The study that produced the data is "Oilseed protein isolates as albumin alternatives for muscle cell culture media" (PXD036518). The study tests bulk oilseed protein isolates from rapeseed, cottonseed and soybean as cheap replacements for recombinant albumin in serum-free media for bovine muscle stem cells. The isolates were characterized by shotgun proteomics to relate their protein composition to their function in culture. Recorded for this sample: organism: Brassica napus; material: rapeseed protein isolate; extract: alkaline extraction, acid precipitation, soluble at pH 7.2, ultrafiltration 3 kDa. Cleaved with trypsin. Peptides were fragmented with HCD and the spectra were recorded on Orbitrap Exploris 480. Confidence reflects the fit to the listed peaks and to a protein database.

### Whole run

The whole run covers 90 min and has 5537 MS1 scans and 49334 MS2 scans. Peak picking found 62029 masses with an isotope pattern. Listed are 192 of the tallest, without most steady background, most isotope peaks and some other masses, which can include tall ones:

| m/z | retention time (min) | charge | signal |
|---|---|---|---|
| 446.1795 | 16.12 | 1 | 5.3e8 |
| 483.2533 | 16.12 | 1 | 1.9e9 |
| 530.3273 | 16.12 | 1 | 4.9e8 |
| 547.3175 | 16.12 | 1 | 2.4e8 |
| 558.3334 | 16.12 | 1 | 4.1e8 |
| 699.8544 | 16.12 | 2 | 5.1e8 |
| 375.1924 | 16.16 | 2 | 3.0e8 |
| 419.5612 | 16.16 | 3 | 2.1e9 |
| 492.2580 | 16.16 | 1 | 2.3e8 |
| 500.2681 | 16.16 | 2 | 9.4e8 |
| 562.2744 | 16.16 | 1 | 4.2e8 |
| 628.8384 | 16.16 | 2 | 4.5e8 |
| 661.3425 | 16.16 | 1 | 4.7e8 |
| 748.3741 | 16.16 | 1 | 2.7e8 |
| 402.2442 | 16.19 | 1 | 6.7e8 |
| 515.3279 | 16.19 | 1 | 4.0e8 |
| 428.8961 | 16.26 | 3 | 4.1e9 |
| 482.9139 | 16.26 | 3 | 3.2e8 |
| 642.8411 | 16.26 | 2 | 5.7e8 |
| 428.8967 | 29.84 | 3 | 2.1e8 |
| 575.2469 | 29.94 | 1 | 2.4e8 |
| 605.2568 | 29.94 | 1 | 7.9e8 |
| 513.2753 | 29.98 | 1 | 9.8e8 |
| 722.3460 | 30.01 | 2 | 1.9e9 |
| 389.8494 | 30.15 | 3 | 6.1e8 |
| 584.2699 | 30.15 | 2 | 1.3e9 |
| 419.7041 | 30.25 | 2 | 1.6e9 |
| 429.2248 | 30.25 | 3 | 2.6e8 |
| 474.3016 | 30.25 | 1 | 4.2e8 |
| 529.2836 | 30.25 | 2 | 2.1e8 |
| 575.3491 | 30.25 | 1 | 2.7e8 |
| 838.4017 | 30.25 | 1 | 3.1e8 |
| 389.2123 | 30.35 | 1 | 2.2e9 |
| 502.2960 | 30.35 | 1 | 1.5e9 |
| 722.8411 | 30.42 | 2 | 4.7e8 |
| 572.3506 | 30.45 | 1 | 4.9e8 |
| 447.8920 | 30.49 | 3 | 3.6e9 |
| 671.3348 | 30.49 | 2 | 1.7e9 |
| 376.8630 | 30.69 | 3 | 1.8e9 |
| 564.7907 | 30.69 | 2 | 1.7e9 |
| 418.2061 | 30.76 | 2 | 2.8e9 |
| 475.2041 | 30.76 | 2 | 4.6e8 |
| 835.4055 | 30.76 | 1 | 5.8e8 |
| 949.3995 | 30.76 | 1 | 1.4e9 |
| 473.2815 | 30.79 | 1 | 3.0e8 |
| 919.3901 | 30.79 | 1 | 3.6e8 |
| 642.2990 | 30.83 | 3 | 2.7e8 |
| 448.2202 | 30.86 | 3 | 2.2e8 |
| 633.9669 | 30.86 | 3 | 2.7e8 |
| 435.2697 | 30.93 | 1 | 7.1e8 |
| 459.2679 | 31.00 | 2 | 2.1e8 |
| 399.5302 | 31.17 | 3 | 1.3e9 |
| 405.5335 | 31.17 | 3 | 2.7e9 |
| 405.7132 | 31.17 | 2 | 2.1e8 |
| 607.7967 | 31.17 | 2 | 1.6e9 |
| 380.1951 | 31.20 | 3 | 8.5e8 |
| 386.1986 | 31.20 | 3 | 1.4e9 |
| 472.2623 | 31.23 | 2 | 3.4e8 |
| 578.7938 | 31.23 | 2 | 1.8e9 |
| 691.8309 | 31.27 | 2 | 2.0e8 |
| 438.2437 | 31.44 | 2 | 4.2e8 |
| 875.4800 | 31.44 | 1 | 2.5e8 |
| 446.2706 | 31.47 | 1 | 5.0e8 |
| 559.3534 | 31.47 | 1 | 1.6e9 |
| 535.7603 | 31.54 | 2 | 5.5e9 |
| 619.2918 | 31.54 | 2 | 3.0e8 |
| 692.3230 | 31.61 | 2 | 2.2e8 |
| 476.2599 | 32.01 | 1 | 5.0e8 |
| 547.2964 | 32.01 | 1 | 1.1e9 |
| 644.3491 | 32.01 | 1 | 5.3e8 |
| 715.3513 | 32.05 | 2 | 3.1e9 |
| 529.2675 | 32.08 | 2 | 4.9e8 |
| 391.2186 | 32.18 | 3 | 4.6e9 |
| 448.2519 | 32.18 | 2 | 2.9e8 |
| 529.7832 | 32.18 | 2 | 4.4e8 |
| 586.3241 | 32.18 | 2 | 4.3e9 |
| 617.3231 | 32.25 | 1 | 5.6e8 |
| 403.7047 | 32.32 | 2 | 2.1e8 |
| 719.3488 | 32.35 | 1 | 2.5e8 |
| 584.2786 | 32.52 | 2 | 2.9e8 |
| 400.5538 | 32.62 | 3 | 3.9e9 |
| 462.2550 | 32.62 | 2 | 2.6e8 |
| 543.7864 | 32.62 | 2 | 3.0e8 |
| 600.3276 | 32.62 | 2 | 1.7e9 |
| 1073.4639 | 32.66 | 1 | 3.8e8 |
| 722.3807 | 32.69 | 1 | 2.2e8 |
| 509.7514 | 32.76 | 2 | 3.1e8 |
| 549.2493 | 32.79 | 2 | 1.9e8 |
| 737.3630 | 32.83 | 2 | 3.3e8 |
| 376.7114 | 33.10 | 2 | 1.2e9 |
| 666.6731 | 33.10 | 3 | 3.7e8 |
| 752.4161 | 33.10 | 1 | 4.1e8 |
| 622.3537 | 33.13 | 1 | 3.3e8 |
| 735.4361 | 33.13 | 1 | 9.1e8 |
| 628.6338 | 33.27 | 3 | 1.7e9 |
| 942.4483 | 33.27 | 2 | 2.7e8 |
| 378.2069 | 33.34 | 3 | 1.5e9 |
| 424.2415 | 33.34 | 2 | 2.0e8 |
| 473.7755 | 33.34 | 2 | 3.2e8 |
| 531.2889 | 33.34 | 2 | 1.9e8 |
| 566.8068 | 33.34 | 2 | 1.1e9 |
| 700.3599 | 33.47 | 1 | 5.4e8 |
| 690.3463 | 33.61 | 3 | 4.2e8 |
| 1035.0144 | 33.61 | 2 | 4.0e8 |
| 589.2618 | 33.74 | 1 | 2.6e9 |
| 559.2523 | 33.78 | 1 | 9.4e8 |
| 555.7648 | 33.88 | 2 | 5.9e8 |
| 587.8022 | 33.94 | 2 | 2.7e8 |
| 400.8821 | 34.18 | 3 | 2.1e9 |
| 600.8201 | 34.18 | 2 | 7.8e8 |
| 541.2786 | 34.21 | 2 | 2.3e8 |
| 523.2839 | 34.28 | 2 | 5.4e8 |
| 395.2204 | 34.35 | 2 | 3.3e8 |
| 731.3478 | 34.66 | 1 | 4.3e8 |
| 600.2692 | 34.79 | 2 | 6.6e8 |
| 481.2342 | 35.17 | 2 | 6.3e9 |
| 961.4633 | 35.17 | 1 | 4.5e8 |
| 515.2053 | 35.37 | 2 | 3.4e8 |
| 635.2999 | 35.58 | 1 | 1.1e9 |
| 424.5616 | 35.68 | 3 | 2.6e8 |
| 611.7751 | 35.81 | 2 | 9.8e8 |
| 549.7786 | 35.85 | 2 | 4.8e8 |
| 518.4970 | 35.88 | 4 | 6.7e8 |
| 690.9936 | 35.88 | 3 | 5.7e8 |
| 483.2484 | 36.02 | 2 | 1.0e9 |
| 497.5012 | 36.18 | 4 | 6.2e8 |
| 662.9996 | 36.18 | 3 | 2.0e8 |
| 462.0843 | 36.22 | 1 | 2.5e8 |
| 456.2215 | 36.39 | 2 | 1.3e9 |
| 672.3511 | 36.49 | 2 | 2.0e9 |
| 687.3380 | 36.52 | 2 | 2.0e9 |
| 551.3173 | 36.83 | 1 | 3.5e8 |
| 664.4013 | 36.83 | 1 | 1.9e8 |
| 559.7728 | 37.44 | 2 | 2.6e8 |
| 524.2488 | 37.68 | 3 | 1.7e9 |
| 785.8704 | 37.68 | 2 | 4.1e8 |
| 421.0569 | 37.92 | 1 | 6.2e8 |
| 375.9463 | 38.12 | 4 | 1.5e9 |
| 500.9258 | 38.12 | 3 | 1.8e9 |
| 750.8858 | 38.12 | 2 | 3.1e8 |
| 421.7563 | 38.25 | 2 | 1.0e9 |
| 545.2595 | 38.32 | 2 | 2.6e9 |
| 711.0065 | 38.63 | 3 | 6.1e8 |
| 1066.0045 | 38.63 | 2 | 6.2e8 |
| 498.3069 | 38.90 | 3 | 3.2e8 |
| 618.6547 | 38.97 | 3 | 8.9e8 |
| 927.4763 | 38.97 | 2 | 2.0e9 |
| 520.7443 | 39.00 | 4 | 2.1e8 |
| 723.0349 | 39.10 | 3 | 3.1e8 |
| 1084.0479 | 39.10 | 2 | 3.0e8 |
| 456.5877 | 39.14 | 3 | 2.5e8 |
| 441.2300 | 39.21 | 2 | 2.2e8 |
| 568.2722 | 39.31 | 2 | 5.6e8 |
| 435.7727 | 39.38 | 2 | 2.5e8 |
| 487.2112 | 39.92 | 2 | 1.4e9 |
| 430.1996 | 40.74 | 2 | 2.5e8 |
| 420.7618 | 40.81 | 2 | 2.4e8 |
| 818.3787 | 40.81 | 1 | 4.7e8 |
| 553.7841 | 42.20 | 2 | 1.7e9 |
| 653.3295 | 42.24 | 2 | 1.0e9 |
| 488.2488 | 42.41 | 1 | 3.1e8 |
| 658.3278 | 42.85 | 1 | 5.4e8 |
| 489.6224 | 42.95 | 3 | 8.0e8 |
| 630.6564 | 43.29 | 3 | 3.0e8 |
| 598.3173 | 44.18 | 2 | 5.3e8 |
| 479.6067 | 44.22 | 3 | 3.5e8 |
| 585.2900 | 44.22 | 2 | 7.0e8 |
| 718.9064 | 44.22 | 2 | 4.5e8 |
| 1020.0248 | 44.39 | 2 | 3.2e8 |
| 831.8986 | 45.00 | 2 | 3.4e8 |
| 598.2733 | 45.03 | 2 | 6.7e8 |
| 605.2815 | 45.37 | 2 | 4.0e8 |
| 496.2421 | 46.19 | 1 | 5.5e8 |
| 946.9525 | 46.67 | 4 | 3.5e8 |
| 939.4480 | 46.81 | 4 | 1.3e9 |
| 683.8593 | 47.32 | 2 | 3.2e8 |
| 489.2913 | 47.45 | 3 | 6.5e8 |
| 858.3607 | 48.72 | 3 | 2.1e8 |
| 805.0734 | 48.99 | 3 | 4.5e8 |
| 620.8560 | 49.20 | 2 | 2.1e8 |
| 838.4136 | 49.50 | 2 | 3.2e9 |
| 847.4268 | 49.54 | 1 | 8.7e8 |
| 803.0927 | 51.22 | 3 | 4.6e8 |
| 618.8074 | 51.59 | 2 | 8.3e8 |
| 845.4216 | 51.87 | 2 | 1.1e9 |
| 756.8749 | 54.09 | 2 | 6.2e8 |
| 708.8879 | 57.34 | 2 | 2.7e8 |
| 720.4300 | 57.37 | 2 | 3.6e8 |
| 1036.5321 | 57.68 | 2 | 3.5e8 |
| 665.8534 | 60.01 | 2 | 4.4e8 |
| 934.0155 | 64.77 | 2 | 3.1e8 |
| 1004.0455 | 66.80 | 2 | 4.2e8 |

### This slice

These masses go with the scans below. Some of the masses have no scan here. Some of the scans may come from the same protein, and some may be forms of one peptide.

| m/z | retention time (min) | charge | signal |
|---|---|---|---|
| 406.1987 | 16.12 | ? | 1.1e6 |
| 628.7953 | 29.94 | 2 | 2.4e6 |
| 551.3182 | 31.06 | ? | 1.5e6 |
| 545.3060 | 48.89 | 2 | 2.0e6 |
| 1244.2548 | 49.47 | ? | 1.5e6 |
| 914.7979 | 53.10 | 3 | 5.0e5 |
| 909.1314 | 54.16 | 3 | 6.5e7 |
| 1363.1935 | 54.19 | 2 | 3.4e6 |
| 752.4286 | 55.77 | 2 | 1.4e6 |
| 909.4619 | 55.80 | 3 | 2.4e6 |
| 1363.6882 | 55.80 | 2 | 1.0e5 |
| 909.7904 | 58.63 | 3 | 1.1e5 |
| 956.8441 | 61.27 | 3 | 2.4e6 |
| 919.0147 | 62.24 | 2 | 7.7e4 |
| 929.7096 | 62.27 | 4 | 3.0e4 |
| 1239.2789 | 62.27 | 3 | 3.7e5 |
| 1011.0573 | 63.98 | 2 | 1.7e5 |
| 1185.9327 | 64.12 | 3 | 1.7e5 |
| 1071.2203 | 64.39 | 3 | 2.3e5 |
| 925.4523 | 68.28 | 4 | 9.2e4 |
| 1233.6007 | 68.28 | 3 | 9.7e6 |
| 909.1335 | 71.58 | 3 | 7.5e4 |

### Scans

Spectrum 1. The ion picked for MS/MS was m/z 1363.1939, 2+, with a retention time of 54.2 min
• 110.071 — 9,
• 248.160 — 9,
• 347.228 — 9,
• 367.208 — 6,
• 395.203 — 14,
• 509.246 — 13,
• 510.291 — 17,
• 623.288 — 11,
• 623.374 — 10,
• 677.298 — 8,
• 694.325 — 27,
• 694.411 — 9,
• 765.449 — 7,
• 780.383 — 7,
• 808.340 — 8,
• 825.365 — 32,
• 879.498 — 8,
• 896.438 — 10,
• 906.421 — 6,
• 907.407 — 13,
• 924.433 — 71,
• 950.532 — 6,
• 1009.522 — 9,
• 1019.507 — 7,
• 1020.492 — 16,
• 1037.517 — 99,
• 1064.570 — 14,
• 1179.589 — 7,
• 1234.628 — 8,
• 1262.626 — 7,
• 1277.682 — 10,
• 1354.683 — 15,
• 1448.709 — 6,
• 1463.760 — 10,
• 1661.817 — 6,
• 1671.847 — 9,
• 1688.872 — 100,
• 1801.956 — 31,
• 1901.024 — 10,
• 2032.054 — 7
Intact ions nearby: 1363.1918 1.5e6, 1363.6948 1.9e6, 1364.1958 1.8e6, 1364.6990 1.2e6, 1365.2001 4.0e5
Peak annotations: y2 at 248.160; y3 at 347.228; y4 at 510.291; y5 at 623.374; y6 at 694.411; y7 at 765.449; y8 at 879.498; y9 at 950.532; y10 at 1064.570; y12 at 1277.682; y13 at 1463.760; y15 at 1688.872; y16 at 1801.956; y17 at 1901.024; y18 at 2032.054; y22(2+) at 1234.628; b4 at 395.203; b5 at 509.246; b6 at 623.288; b7 at 694.325; b8 at 825.365; b9 at 924.433; b10 at 1037.517; b12 at 1262.626; b13 at 1448.709; b15 at 1661.817; y15-NH3 at 1671.847; b7-NH3 at 677.298; b8-NH3 at 808.340; b9-H2O at 906.421; b9-NH3 at 907.407; b10-H2O at 1019.507; b10-NH3 at 1020.492; a4 at 367.208; a9 at 896.438; a10 at 1009.522; precursor-NH3(2+) at 1354.683; immonium H at 110.071
Proposed peptides:
  GSIHNNAMVLPQWNVNANAALYVTK [0.99]
Source protein: Cruciferin CRU4 (CRU4, P33522)

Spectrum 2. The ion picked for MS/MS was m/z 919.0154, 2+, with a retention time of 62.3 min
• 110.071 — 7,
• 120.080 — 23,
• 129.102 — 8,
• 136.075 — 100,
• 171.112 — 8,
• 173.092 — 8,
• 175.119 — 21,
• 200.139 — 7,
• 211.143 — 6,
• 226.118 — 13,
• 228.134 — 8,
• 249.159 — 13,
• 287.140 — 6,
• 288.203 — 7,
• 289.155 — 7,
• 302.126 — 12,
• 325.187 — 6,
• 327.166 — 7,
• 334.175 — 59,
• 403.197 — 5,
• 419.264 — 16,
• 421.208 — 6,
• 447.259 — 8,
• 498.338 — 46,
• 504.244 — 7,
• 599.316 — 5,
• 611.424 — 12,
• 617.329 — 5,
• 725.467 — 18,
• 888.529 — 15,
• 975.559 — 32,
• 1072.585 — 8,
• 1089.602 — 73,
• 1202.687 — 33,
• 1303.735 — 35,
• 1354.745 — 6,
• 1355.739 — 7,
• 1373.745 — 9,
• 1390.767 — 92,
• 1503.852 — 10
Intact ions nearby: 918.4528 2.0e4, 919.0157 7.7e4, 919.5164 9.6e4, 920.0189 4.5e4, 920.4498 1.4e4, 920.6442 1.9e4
Peak annotations: y1 at 175.119; y2 at 288.203; y4 at 498.338; y5 at 611.424; y6 at 725.467; y7 at 888.529; y8 at 975.559; y9 at 1089.602; y10 at 1202.687; y11 at 1303.735; y12 at 1390.767; y13 at 1503.852; b2 at 171.112; b3 at 334.175; b4 at 447.259; y9-NH3 at 1072.585; y12-NH3 at 1373.745; b6-H2O at 617.329; a4 at 419.264; int LN-CO at 200.139; int LP at 211.143; int LN at 228.134; int NLP at 325.187; int GYIS at 421.208; immonium Y at 136.075
Proposed peptides:
  LGYISTLNSYNLPILR [0.99]
Source protein: Cruciferin CRU4 (CRU4, P33522)

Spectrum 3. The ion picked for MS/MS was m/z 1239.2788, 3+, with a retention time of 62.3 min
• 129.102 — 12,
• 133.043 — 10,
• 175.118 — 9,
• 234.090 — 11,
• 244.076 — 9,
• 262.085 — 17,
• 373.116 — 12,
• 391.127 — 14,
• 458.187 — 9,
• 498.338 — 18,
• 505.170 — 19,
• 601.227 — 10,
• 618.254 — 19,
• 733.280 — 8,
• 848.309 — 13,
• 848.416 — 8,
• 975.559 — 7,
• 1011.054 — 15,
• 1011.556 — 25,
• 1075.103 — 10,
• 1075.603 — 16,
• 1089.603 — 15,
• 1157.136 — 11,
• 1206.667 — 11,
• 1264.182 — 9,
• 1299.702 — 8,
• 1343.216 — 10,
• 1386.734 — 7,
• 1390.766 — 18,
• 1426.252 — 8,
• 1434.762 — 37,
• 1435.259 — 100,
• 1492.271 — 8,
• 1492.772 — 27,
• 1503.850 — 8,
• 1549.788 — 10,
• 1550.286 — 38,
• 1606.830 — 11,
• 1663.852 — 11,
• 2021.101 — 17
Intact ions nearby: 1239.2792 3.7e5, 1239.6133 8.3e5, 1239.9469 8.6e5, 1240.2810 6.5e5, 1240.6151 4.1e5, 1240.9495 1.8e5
Relative to scan 2, this peptide measures about 1878.80 Da heavier. The peaks in common include scan 2's y1, y4, y8, y9, y12 and y13.
Peak annotations: y1 at 175.118; y4 at 498.338; y8 at 975.559; y9 at 1089.603; y12 at 1390.766; y13 at 1503.850; y18 at 2021.101; y18(2+) at 1011.054; y19(2+) at 1075.103; y26(2+) at 1434.762; y27(2+) at 1492.271; y28(2+) at 1549.788; b2 at 262.085; b3 at 391.127; b4 at 505.170; b5 at 618.254; b6 at 733.280; b7 at 848.309; y26-NH3(2+) at 1426.252; b2-H2O at 244.076; b3-H2O at 373.116; b5-NH3 at 601.227; a1 at 133.043; a2 at 234.090; int NLDD at 458.187; y18(2+) isotope at 1011.556; y19(2+) isotope at 1075.603; y26(2+) isotope at 1435.259
Proposed peptides:
  C[+57.0215]TENLDDPSSADVYKPSLGYISTLNSYNLPILR [0.90]
Source protein: Cruciferin CRU4 (CRU4, P33522)

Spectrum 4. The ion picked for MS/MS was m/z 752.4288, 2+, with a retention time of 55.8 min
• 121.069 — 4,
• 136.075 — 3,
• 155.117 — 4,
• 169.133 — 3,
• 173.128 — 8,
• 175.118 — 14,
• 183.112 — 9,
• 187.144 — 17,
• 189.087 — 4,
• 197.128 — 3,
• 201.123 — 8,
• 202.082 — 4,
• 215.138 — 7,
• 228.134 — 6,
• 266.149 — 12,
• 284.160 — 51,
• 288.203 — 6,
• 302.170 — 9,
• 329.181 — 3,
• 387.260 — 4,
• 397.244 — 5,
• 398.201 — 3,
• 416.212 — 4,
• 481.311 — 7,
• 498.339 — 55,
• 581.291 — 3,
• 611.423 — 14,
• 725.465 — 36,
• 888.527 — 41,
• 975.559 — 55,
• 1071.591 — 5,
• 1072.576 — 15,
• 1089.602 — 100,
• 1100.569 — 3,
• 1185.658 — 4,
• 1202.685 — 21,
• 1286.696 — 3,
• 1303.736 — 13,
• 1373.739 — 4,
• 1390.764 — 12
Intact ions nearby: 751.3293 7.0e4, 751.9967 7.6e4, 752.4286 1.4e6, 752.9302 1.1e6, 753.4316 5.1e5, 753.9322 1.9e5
Against scan 2, this peptide measures about 333.17 Da lighter. The peaks in common include scan 2's y5, y6, y7, y8, y9, y10, y11 and y12.
Peak annotations: y1 at 175.118; y2 at 288.203; y4 at 498.339; y5 at 611.423; y6 at 725.465; y7 at 888.527; y8 at 975.559; y9 at 1089.602; y10 at 1202.685; y11 at 1303.736; y12 at 1390.764; b2 at 201.123; b3 at 302.170; y4-NH3 at 481.311; y9-H2O at 1071.591; y9-NH3 at 1072.576; y10-NH3 at 1185.658; y11-NH3 at 1286.696; y12-NH3 at 1373.739; b2-H2O at 183.112; b3-H2O at 284.160; b4-H2O at 397.244; a2 at 173.128; int TL-CO at 187.144; int ST at 189.087; int TL-H2O at 197.128; int NS at 202.082; int TL at 215.138; int LN at 228.134; int TLN at 329.181; int STLN at 416.212; immonium Y at 136.075
Proposed peptides:
  ISTLNSYNLPILR [0.99]
Source protein: Cruciferin CRU4 (CRU4, P33522)

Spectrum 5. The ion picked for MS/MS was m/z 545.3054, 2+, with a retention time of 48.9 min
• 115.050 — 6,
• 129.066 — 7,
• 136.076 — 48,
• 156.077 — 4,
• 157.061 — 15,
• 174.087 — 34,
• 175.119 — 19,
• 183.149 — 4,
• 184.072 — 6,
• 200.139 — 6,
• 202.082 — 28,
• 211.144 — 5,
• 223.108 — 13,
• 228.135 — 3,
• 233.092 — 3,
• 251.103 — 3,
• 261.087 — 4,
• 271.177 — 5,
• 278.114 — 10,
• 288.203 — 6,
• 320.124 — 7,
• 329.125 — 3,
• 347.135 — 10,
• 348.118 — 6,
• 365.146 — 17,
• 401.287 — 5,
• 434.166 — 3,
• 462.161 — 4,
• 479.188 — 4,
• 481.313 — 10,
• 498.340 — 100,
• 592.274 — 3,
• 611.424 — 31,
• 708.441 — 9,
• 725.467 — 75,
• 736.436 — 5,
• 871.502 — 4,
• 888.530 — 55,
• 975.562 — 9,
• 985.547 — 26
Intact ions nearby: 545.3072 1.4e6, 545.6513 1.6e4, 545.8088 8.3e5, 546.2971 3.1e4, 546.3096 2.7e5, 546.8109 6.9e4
Against scan 4, this peptide measures about 414.25 Da lighter. The peaks in common include that scan's y1, y2, y4, y5, y6, y7 and y8.
Peak annotations: y1 at 175.119; y2 at 288.203; y3 at 401.287; y4 at 498.340; y5 at 611.424; y6 at 725.467; y7 at 888.530; y8 at 975.562; b2 at 202.082; b3 at 365.146; b4 at 479.188; b5 at 592.274; y2-NH3 at 271.177; y4-NH3 at 481.313; y6-NH3 at 708.441; y7-NH3 at 871.502; b2-H2O at 184.072; b3-H2O at 347.135; b3-NH3 at 348.118; b4-NH3 at 462.161; a2 at 174.087; int LP-CO at 183.149; int NL-CO at 200.139; int LP at 211.144; int SY-CO at 223.108; int NL at 228.135; int SY-H2O at 233.092; int SY at 251.103; int YN at 278.114; immonium Y at 136.076
Proposed peptides:
  NSYNLPILR [0.99]
Source protein: Cruciferin CRU4 (CRU4, P33522)

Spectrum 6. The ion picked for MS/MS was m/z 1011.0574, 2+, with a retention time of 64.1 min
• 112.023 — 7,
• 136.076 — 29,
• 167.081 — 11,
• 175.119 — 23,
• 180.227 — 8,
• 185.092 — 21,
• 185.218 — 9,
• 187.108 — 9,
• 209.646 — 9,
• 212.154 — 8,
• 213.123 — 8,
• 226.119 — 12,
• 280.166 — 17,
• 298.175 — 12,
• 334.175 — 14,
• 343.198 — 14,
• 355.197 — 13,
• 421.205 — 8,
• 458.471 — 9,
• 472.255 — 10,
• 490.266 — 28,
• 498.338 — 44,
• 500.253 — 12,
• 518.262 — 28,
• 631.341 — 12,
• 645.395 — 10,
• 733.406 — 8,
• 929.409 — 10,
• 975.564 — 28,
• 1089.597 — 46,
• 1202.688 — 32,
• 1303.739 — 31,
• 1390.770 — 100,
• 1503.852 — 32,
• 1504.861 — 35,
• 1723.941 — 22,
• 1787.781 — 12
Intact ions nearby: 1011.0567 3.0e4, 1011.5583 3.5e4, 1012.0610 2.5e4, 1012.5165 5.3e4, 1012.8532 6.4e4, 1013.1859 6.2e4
Relative to scan 2, this peptide measures about 184.08 Da heavier. The peaks in common include that scan's y1, y4, y8, y9, y10, y11, y12 and y13. Moved by the same mass: that scan's b2 to 355.197 (b4 here), b3 to 518.262 (b5 here), b4 to 631.341 (b6 here).
Peak annotations: y1 at 175.119; y4 at 498.338; y8 at 975.564; y9 at 1089.597; y10 at 1202.688; y11 at 1303.739; y12 at 1390.770; y13 at 1503.852; y15 at 1723.941; b2 at 185.092; b3 at 298.175; b4 at 355.197; b5 at 518.262; b6 at 631.341; b2-H2O at 167.081; b3-H2O at 280.166; b5-H2O at 500.253; a5 at 490.266; int LGY at 334.175; int SLGY at 421.205; immonium Y at 136.076; y13 isotope at 1504.861
Proposed peptides:
  PSLGYISTLNSYNLPILR [0.99]
Source protein: Cruciferin CRU4 (CRU4, P33522)

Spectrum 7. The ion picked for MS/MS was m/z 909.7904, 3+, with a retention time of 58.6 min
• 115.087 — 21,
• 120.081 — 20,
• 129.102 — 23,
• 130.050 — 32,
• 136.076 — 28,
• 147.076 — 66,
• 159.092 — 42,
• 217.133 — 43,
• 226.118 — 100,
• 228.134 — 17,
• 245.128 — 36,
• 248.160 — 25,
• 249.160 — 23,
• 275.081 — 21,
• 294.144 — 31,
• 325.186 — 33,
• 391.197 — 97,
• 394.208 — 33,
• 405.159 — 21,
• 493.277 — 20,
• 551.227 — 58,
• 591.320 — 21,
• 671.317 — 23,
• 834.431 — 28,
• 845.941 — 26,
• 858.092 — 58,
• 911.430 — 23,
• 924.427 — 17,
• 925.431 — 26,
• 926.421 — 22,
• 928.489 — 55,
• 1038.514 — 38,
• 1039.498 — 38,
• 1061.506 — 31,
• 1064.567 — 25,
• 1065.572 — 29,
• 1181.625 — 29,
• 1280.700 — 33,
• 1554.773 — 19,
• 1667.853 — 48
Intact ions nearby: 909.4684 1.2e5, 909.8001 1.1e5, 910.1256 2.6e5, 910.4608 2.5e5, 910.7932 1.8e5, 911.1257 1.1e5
Peak annotations: no assignments
Proposed peptides: unknown

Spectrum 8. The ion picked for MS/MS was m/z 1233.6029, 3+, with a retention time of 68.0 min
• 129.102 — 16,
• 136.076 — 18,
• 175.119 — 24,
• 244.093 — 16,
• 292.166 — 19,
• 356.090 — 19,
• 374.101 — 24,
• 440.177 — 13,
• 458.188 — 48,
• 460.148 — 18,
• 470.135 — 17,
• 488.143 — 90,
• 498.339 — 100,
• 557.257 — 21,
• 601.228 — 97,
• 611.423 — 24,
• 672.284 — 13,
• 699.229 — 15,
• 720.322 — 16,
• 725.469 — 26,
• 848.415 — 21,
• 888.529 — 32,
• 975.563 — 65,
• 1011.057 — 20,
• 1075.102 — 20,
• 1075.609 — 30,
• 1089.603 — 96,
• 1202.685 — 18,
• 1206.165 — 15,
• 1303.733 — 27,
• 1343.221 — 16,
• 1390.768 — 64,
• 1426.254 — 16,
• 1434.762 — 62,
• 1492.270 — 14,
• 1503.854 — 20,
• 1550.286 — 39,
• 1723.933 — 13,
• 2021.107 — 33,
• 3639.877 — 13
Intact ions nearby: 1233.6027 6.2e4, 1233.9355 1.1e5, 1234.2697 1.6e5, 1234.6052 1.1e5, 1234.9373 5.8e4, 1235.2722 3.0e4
Relative to scan 3, the neutral mass is about 17.03 Da lighter. Recurring here: scan 3's y9, y12, y13, y18, y18(2+), y19(2+), y26(2+) and y27(2+). Moved by the same mass: that scan's b3 to 374.101, b4 to 488.143, b5 to 601.228.
Peak annotations: y1 at 175.119; y4 at 498.339; y5 at 611.423; y6 at 725.469; y7 at 888.529; y8 at 975.563; y9 at 1089.603; y10 at 1202.685; y11 at 1303.733; y12 at 1390.768; y13 at 1503.854; y15 at 1723.933; y18 at 2021.107; y18(2+) at 1011.057; y19(2+) at 1075.102; y21(2+) at 1206.165; y26(2+) at 1434.762; y27(2+) at 1492.270; b3 at 374.101; b4 at 488.143; b5 at 601.228; y26-NH3(2+) at 1426.254; b3-H2O at 356.090; b4-H2O at 470.135; b6-NH3 at 699.229; a4 at 460.148; int EN at 244.093; int YK at 292.166; int NLDD at 458.188; int PSSADV at 557.257; immonium Y at 136.076; y19(2+) isotope at 1075.609
Proposed peptides:
  C[+39.9949]TENLDDPSSADVYKPSLGYISTLNSYNLPILR [0.70]
  none of these [0.30]
Source protein: Cruciferin CRU4 (CRU4, P33522), if the peptide is right

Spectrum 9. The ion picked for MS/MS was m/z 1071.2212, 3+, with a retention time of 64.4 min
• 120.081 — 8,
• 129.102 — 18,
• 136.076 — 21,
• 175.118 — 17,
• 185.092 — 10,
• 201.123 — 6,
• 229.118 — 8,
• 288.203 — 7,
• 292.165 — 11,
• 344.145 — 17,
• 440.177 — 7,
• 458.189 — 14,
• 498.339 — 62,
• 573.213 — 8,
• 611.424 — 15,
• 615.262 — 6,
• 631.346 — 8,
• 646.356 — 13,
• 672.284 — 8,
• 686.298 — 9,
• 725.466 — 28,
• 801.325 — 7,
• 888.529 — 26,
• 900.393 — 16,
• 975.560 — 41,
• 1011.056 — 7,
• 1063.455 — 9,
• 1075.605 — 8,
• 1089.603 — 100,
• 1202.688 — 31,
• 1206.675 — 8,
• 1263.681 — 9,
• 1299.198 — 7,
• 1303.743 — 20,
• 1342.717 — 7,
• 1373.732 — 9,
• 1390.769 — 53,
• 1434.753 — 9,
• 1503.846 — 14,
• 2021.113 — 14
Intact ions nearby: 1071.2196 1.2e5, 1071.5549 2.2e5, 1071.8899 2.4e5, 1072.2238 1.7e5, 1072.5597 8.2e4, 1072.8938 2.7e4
Against scan 3, this peptide measures about 504.17 Da lighter. The peaks in common include that scan's y4, y8, y9, y12, y13, y18, y18(2+) and y26(2+). Moved by the same mass: that scan's b7 to 344.145 (b3 here).
Peak annotations: y1 at 175.118; y2 at 288.203; y4 at 498.339; y5 at 611.424; y6 at 725.466; y7 at 888.529; y8 at 975.560; y9 at 1089.603; y10 at 1202.688; y11 at 1303.743; y12 at 1390.769; y13 at 1503.846; y18 at 2021.113; y18(2+) at 1011.056; y22(2+) at 1263.681; y23(2+) at 1299.198; y24(2+) at 1342.717; y26(2+) at 1434.753; b2 at 229.118; b3 at 344.145; b6 at 615.262; b7 at 686.298; b8 at 801.325; b9 at 900.393; b10 at 1063.455; y12-NH3 at 1373.732; a2 at 201.123; int PS at 185.092; int YK at 292.165; int PSSAD at 458.189; int PSLGYI at 631.346; immonium Y at 136.076
Proposed peptides:
  LDDPSSADVYKPSLGYISTLNSYNLPILR [0.99]
Source protein: Cruciferin CRU4 (CRU4, P33522)

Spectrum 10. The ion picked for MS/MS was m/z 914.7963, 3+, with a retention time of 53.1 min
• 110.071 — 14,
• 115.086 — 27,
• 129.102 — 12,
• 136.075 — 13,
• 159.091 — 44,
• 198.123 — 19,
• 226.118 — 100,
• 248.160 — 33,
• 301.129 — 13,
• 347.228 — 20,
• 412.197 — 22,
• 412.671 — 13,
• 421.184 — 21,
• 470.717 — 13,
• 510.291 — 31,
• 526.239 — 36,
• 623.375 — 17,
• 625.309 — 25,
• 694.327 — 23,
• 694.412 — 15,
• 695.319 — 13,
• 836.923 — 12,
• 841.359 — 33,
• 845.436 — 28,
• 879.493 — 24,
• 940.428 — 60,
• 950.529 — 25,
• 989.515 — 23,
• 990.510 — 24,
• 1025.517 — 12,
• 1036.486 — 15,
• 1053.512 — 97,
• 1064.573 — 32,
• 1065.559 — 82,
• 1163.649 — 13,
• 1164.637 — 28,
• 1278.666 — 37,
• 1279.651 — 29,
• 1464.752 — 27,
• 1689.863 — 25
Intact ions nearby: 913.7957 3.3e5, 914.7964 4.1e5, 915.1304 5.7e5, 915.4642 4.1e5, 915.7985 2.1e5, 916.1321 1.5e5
Against scan 1, this peptide measures about 16.99 Da heavier. The peaks in common include that scan's b7, y2, y3, y4, y5, y6, y8 and y9.
Peak annotations: y2 at 248.160; y3 at 347.228; y4 at 510.291; y5 at 623.375; y6 at 694.412; y8 at 879.493; y9 at 950.529; y10 at 1065.559; y12 at 1278.666; y13 at 1464.752; y15 at 1689.863; y15(2+) at 845.436; b7 at 694.327; b8 at 841.359; b8(2+) at 421.184; b9 at 940.428; b9(2+) at 470.717; b10 at 1053.512; y1-H2O at 129.102; y15-NH3(2+) at 836.923; b8-NH3(2+) at 412.671; b10-CH4SO at 989.515; b10-NH3 at 1036.486; a10 at 1025.517; int PQ-CO at 198.123; int PQ at 226.118; int WN at 301.129; int PQW at 412.197; int PQWN at 526.239; int PQWNV at 625.309; immonium H at 110.071; immonium Y at 136.075; immonium W at 159.091; b10-CH4SO isotope at 990.510
Proposed peptides:
  GSIHNNAM[+15.9949]VLPQWNVN[+0.9840]ANAALYVTK [0.60]
  GSIHNNAM[+15.9949]VLPQWN[+0.9840]VNANAALYVTK [0.35]
Source protein: Cruciferin CRU4 (CRU4, P33522)

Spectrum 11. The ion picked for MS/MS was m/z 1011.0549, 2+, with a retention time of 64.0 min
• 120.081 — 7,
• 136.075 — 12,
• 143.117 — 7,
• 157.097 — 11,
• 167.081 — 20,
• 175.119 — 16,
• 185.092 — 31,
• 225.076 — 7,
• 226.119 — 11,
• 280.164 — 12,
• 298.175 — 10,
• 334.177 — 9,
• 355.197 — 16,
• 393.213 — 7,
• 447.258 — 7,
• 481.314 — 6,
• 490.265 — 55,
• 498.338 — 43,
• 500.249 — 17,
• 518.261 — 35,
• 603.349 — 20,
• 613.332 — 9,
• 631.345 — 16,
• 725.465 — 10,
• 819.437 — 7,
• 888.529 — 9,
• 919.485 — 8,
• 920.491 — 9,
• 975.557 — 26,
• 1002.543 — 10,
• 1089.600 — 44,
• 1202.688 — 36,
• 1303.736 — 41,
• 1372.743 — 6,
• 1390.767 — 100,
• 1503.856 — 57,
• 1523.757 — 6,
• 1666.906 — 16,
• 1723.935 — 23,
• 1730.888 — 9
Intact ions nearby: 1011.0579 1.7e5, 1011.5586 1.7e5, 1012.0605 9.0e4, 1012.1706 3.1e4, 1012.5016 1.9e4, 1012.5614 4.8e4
The same precursor as scan 6 and at about the same time. Shared peaks include scan 6's y4, y8, y9, y10, y11, y12, y13 and y15.
Peak annotations: y1 at 175.119; y4 at 498.338; y6 at 725.465; y7 at 888.529; y8 at 975.557; y9 at 1089.600; y10 at 1202.688; y11 at 1303.736; y12 at 1390.767; y13 at 1503.856; y14 at 1666.906; y15 at 1723.935; b2 at 185.092; b3 at 298.175; b4 at 355.197; b5 at 518.261; b6 at 631.345; y4-NH3 at 481.314; b2-H2O at 167.081; b3-H2O at 280.164; b5-H2O at 500.249; b6-H2O at 613.332; a2 at 157.097; a5 at 490.265; a6 at 603.349; precursor-NH3(2+) at 1002.543; int LGY at 334.177; int LGYI at 447.258; immonium Y at 136.075
Proposed peptides:
  PSLGYISTLNSYNLPILR [0.99]
Source protein: Cruciferin CRU4 (CRU4, P33522)

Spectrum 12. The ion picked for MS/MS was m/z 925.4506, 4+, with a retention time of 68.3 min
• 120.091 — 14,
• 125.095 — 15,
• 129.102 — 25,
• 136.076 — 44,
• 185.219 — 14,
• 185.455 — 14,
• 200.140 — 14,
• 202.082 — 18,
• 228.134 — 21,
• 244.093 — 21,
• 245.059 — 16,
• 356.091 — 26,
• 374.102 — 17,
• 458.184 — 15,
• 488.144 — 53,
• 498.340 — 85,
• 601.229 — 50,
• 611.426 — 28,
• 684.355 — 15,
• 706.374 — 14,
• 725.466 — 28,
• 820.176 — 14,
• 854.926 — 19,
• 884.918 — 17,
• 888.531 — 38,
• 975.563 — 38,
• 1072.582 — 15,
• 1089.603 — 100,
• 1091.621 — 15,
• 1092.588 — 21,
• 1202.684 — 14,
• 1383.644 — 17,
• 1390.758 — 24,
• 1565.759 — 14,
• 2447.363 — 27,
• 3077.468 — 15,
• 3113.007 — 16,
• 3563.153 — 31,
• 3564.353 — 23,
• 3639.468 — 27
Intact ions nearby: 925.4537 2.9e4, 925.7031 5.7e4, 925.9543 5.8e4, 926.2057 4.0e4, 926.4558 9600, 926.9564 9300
Peak annotations: y4 at 498.340; y5 at 611.426; y6 at 725.466; y7 at 888.531; y8 at 975.563; y9 at 1089.603; y10 at 1202.684; y12 at 1390.758; b2 at 245.059; b3 at 374.102; b4 at 488.144; b5 at 601.229; y9-NH3 at 1072.582; b3-H2O at 356.091; int NL-CO at 200.140; int NS at 202.082; int NL at 228.134; int EN at 244.093; immonium Y at 136.076
Proposed peptides:
  C[+39.9949]TENLDDPSSADVYKPSLGYISTLNSYNLPILR [0.40]
  none of these [0.60]
Source protein: Cruciferin CRU4 (CRU4, P33522), if the peptide is right

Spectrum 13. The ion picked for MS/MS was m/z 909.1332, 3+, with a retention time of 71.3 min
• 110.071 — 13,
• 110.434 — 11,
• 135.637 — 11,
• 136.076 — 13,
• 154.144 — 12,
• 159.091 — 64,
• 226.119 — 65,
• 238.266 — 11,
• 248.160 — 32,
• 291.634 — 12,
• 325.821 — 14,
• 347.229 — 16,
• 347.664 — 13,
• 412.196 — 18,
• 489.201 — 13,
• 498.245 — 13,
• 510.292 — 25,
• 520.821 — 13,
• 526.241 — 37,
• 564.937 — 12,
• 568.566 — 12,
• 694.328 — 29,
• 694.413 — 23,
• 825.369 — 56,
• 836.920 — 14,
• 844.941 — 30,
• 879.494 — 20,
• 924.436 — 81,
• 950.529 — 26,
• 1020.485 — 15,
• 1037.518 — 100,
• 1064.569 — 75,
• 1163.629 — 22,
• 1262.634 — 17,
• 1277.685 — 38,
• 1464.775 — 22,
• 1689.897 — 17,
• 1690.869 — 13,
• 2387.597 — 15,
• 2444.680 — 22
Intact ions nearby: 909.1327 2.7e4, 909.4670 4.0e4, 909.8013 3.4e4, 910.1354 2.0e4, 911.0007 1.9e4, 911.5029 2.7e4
Same neutral mass as scan 1, in a different charge state, but 17 min later. Recurring here: that scan's y2, y3, y4, y6, y8, y9, y10 and y12.
Peak annotations: y2 at 248.160; y3 at 347.229; y4 at 510.292; y6 at 694.413; y8 at 879.494; y9 at 950.529; y10 at 1064.569; y12 at 1277.685; y15(2+) at 844.941; b7 at 694.328; b7(2+) at 347.664; b8 at 825.369; b9 at 924.436; b10 at 1037.518; b12 at 1262.634; b10-NH3 at 1020.485; int PQ at 226.119; int PQW at 412.196; int PQWN at 526.241; immonium H at 110.071; immonium Y at 136.076; immonium W at 159.091
Proposed peptides:
  GSIHNNAMVLPQWNVNANAALYVTK [0.99]
Source protein: Cruciferin CRU4 (CRU4, P33522)

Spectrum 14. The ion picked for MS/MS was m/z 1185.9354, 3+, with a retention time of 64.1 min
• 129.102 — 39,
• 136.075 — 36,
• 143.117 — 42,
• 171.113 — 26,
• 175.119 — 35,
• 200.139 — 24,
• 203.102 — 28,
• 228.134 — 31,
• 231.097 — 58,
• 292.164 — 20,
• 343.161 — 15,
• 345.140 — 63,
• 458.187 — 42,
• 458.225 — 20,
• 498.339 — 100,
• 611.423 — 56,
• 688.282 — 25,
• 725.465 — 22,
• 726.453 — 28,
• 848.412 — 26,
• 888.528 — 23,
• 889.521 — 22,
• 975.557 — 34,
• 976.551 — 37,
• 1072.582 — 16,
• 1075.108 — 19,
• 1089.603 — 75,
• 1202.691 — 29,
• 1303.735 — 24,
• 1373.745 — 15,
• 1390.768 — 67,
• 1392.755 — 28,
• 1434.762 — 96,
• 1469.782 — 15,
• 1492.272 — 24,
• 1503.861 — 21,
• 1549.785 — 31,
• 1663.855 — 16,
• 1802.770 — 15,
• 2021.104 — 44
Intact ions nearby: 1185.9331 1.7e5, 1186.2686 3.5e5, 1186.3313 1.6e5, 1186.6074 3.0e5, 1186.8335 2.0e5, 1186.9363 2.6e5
Against scan 3, the neutral mass is about 160.03 Da lighter. Shared peaks include that scan's y9, y12, y13, y18, y19(2+), y26(2+), y27(2+) and y28(2+). Shifted by that mass: scan 3's b3 to 231.097 (b2 here), b4 to 345.140 (b3 here), b5 to 458.225 (b4 here), b7 to 688.282 (b6 here).
Peak annotations: y1 at 175.119; y4 at 498.339; y5 at 611.423; y6 at 725.465; y7 at 888.528; y8 at 975.557; y9 at 1089.603; y10 at 1202.691; y11 at 1303.735; y12 at 1390.768; y13 at 1503.861; y18 at 2021.104; y19(2+) at 1075.108; y26(2+) at 1434.762; y27(2+) at 1492.272; y28(2+) at 1549.785; b2 at 231.097; b3 at 345.140; b4 at 458.225; b6 at 688.282; y9-NH3 at 1072.582; y12-NH3 at 1373.745; a2 at 203.102; int LG-CO at 143.117; int LG at 171.113; int NL-CO at 200.139; int NL at 228.134; int YK at 292.164; int NLD at 343.161; int NLDD at 458.187; immonium Y at 136.075
Proposed peptides:
  TENLDDPSSADVYKPSLGYISTLNSYNLPILR [0.99]
Source protein: Cruciferin CRU4 (CRU4, P33522)

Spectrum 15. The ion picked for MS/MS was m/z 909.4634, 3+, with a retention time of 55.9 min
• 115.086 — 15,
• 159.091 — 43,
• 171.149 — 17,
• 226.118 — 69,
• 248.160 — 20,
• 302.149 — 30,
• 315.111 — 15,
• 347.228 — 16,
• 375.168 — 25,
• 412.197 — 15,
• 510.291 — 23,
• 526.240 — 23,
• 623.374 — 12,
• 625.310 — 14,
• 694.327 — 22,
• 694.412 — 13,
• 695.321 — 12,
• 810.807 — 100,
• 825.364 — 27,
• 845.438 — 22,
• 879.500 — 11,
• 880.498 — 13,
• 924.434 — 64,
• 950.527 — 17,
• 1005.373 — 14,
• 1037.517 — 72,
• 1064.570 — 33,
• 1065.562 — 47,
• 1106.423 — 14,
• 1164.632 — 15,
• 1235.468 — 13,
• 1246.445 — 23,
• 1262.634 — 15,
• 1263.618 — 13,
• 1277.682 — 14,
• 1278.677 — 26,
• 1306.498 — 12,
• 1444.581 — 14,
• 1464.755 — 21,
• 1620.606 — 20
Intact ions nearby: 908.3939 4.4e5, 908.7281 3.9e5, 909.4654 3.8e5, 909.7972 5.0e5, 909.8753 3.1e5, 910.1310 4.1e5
Against scan 13, the neutral mass is about 0.99 Da heavier. Shared peaks include that scan's b10, b12, y2, y3, y4, y6, y8 and y9. Moved by the same mass, divided by the ion's charge: scan 13's y10 to 1065.562, y12 to 1278.677, y15(2+) to 845.438.
Peak annotations: y2 at 248.160; y3 at 347.228; y4 at 510.291; y5 at 623.374; y6 at 694.412; y8 at 879.500; y9 at 950.527; y10 at 1065.562; y11 at 1164.632; y12 at 1278.677; y13 at 1464.755; y15(2+) at 845.438; b7 at 694.327; b8 at 825.364; b9 at 924.434; b10 at 1037.517; b12 at 1262.634; int PQ at 226.118; int PQW at 412.197; int PQWN at 526.240; int PQWNV at 625.310; immonium W at 159.091
Proposed peptides:
  GSIHNNAMVLPQWNVN[+0.9840]ANAALYVTK [0.90]
Source protein: Cruciferin CRU4 (CRU4, P33522)

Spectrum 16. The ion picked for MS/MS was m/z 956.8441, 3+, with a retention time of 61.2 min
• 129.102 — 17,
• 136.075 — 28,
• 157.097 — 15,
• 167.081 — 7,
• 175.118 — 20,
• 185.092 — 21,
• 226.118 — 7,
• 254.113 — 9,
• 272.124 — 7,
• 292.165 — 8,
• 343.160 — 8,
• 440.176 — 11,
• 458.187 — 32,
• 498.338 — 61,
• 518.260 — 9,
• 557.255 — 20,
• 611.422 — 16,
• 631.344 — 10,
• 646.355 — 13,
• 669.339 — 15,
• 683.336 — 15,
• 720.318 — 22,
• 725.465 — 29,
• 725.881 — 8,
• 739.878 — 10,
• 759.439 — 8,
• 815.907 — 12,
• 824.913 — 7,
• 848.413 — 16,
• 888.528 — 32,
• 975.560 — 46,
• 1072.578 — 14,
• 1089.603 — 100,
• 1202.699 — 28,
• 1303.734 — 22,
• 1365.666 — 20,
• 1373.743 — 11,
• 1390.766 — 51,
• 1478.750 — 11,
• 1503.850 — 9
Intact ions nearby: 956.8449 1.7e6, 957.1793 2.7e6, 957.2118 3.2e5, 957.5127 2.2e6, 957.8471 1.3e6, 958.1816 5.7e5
Against scan 9, this peptide measures about 343.13 Da lighter. The peaks in common include that scan's y5, y6, y7, y8, y9, y11, y12 and y13. Shifted by that mass: that scan's b6 to 272.124 (b3 here), b7 to 343.160 (b4 here), b8 to 458.187 (b5 here), b9 to 557.255 (b6 here), b10 to 720.318 (b7 here).
Peak annotations: y1 at 175.118; y4 at 498.338; y5 at 611.422; y6 at 725.465; y7 at 888.528; y8 at 975.560; y9 at 1089.603; y11 at 1303.734; y12 at 1390.766; y13 at 1503.850; b2 at 185.092; b3 at 272.124; b4 at 343.160; b5 at 458.187; b6 at 557.255; b7 at 720.318; b8 at 848.413; b13 at 1365.666; b13(2+) at 683.336; b14 at 1478.750; b14(2+) at 739.878; y9-NH3 at 1072.578; y12-NH3 at 1373.743; b2-H2O at 167.081; b3-H2O at 254.113; b5-H2O at 440.176; b16-H2O(2+) at 824.913; a2 at 157.097; int YK at 292.165; int PSLGY at 518.260; int PSLGYI at 631.344; immonium Y at 136.075
Proposed peptides:
  PSSADVYKPSLGYISTLNSYNLPILR [0.99]
Source protein: Cruciferin CRU4 (CRU4, P33522)

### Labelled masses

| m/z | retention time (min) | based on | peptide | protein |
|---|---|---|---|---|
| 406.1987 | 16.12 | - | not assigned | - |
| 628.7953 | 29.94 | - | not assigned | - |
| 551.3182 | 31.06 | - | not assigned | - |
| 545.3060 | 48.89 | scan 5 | NSYNLPILR | CRU4 |
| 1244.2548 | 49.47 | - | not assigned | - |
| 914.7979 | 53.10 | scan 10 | GSIHNNAM[+15.9949]VLPQWNVN[+0.9840]ANAALYVTK (site uncertain) | CRU4 |
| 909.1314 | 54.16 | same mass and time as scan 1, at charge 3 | GSIHNNAMVLPQWNVNANAALYVTK | CRU4 |
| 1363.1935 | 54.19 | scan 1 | GSIHNNAMVLPQWNVNANAALYVTK | CRU4 |
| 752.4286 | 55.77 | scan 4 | ISTLNSYNLPILR | CRU4 |
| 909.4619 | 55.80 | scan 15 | GSIHNNAMVLPQWNVN[+0.9840]ANAALYVTK | CRU4 |
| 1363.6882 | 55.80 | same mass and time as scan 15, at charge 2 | GSIHNNAMVLPQWNVN[+0.9840]ANAALYVTK | CRU4 |
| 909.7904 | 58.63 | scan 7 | not assigned | - |
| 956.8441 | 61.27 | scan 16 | PSSADVYKPSLGYISTLNSYNLPILR | CRU4 |
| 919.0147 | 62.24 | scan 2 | LGYISTLNSYNLPILR | CRU4 |
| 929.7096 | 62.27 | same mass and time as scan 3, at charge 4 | C[+57.0215]TENLDDPSSADVYKPSLGYISTLNSYNLPILR | CRU4 |
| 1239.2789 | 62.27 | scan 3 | C[+57.0215]TENLDDPSSADVYKPSLGYISTLNSYNLPILR | CRU4 |
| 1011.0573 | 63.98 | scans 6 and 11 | PSLGYISTLNSYNLPILR | CRU4 |
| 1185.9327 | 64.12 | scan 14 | TENLDDPSSADVYKPSLGYISTLNSYNLPILR | CRU4 |
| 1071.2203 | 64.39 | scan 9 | LDDPSSADVYKPSLGYISTLNSYNLPILR | CRU4 |
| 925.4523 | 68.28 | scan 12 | C[+39.9949]TENLDDPSSADVYKPSLGYISTLNSYNLPILR (only a guess) | CRU4, if the peptide is right |
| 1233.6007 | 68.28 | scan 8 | C[+39.9949]TENLDDPSSADVYKPSLGYISTLNSYNLPILR (uncertain) | CRU4, if the peptide is right |
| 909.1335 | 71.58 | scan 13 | GSIHNNAMVLPQWNVNANAALYVTK | CRU4 |

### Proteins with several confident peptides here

- Scans 1, 2, 3, 4, 5, 6, 9, 10, 11, 13, 14, 15 and 16: 9 peptides of Cruciferin CRU4 (CRU4, P33522). These scans cover residues 287-319 and 328-352 of its 465 residues. Scans 8 and 12 may belong here too.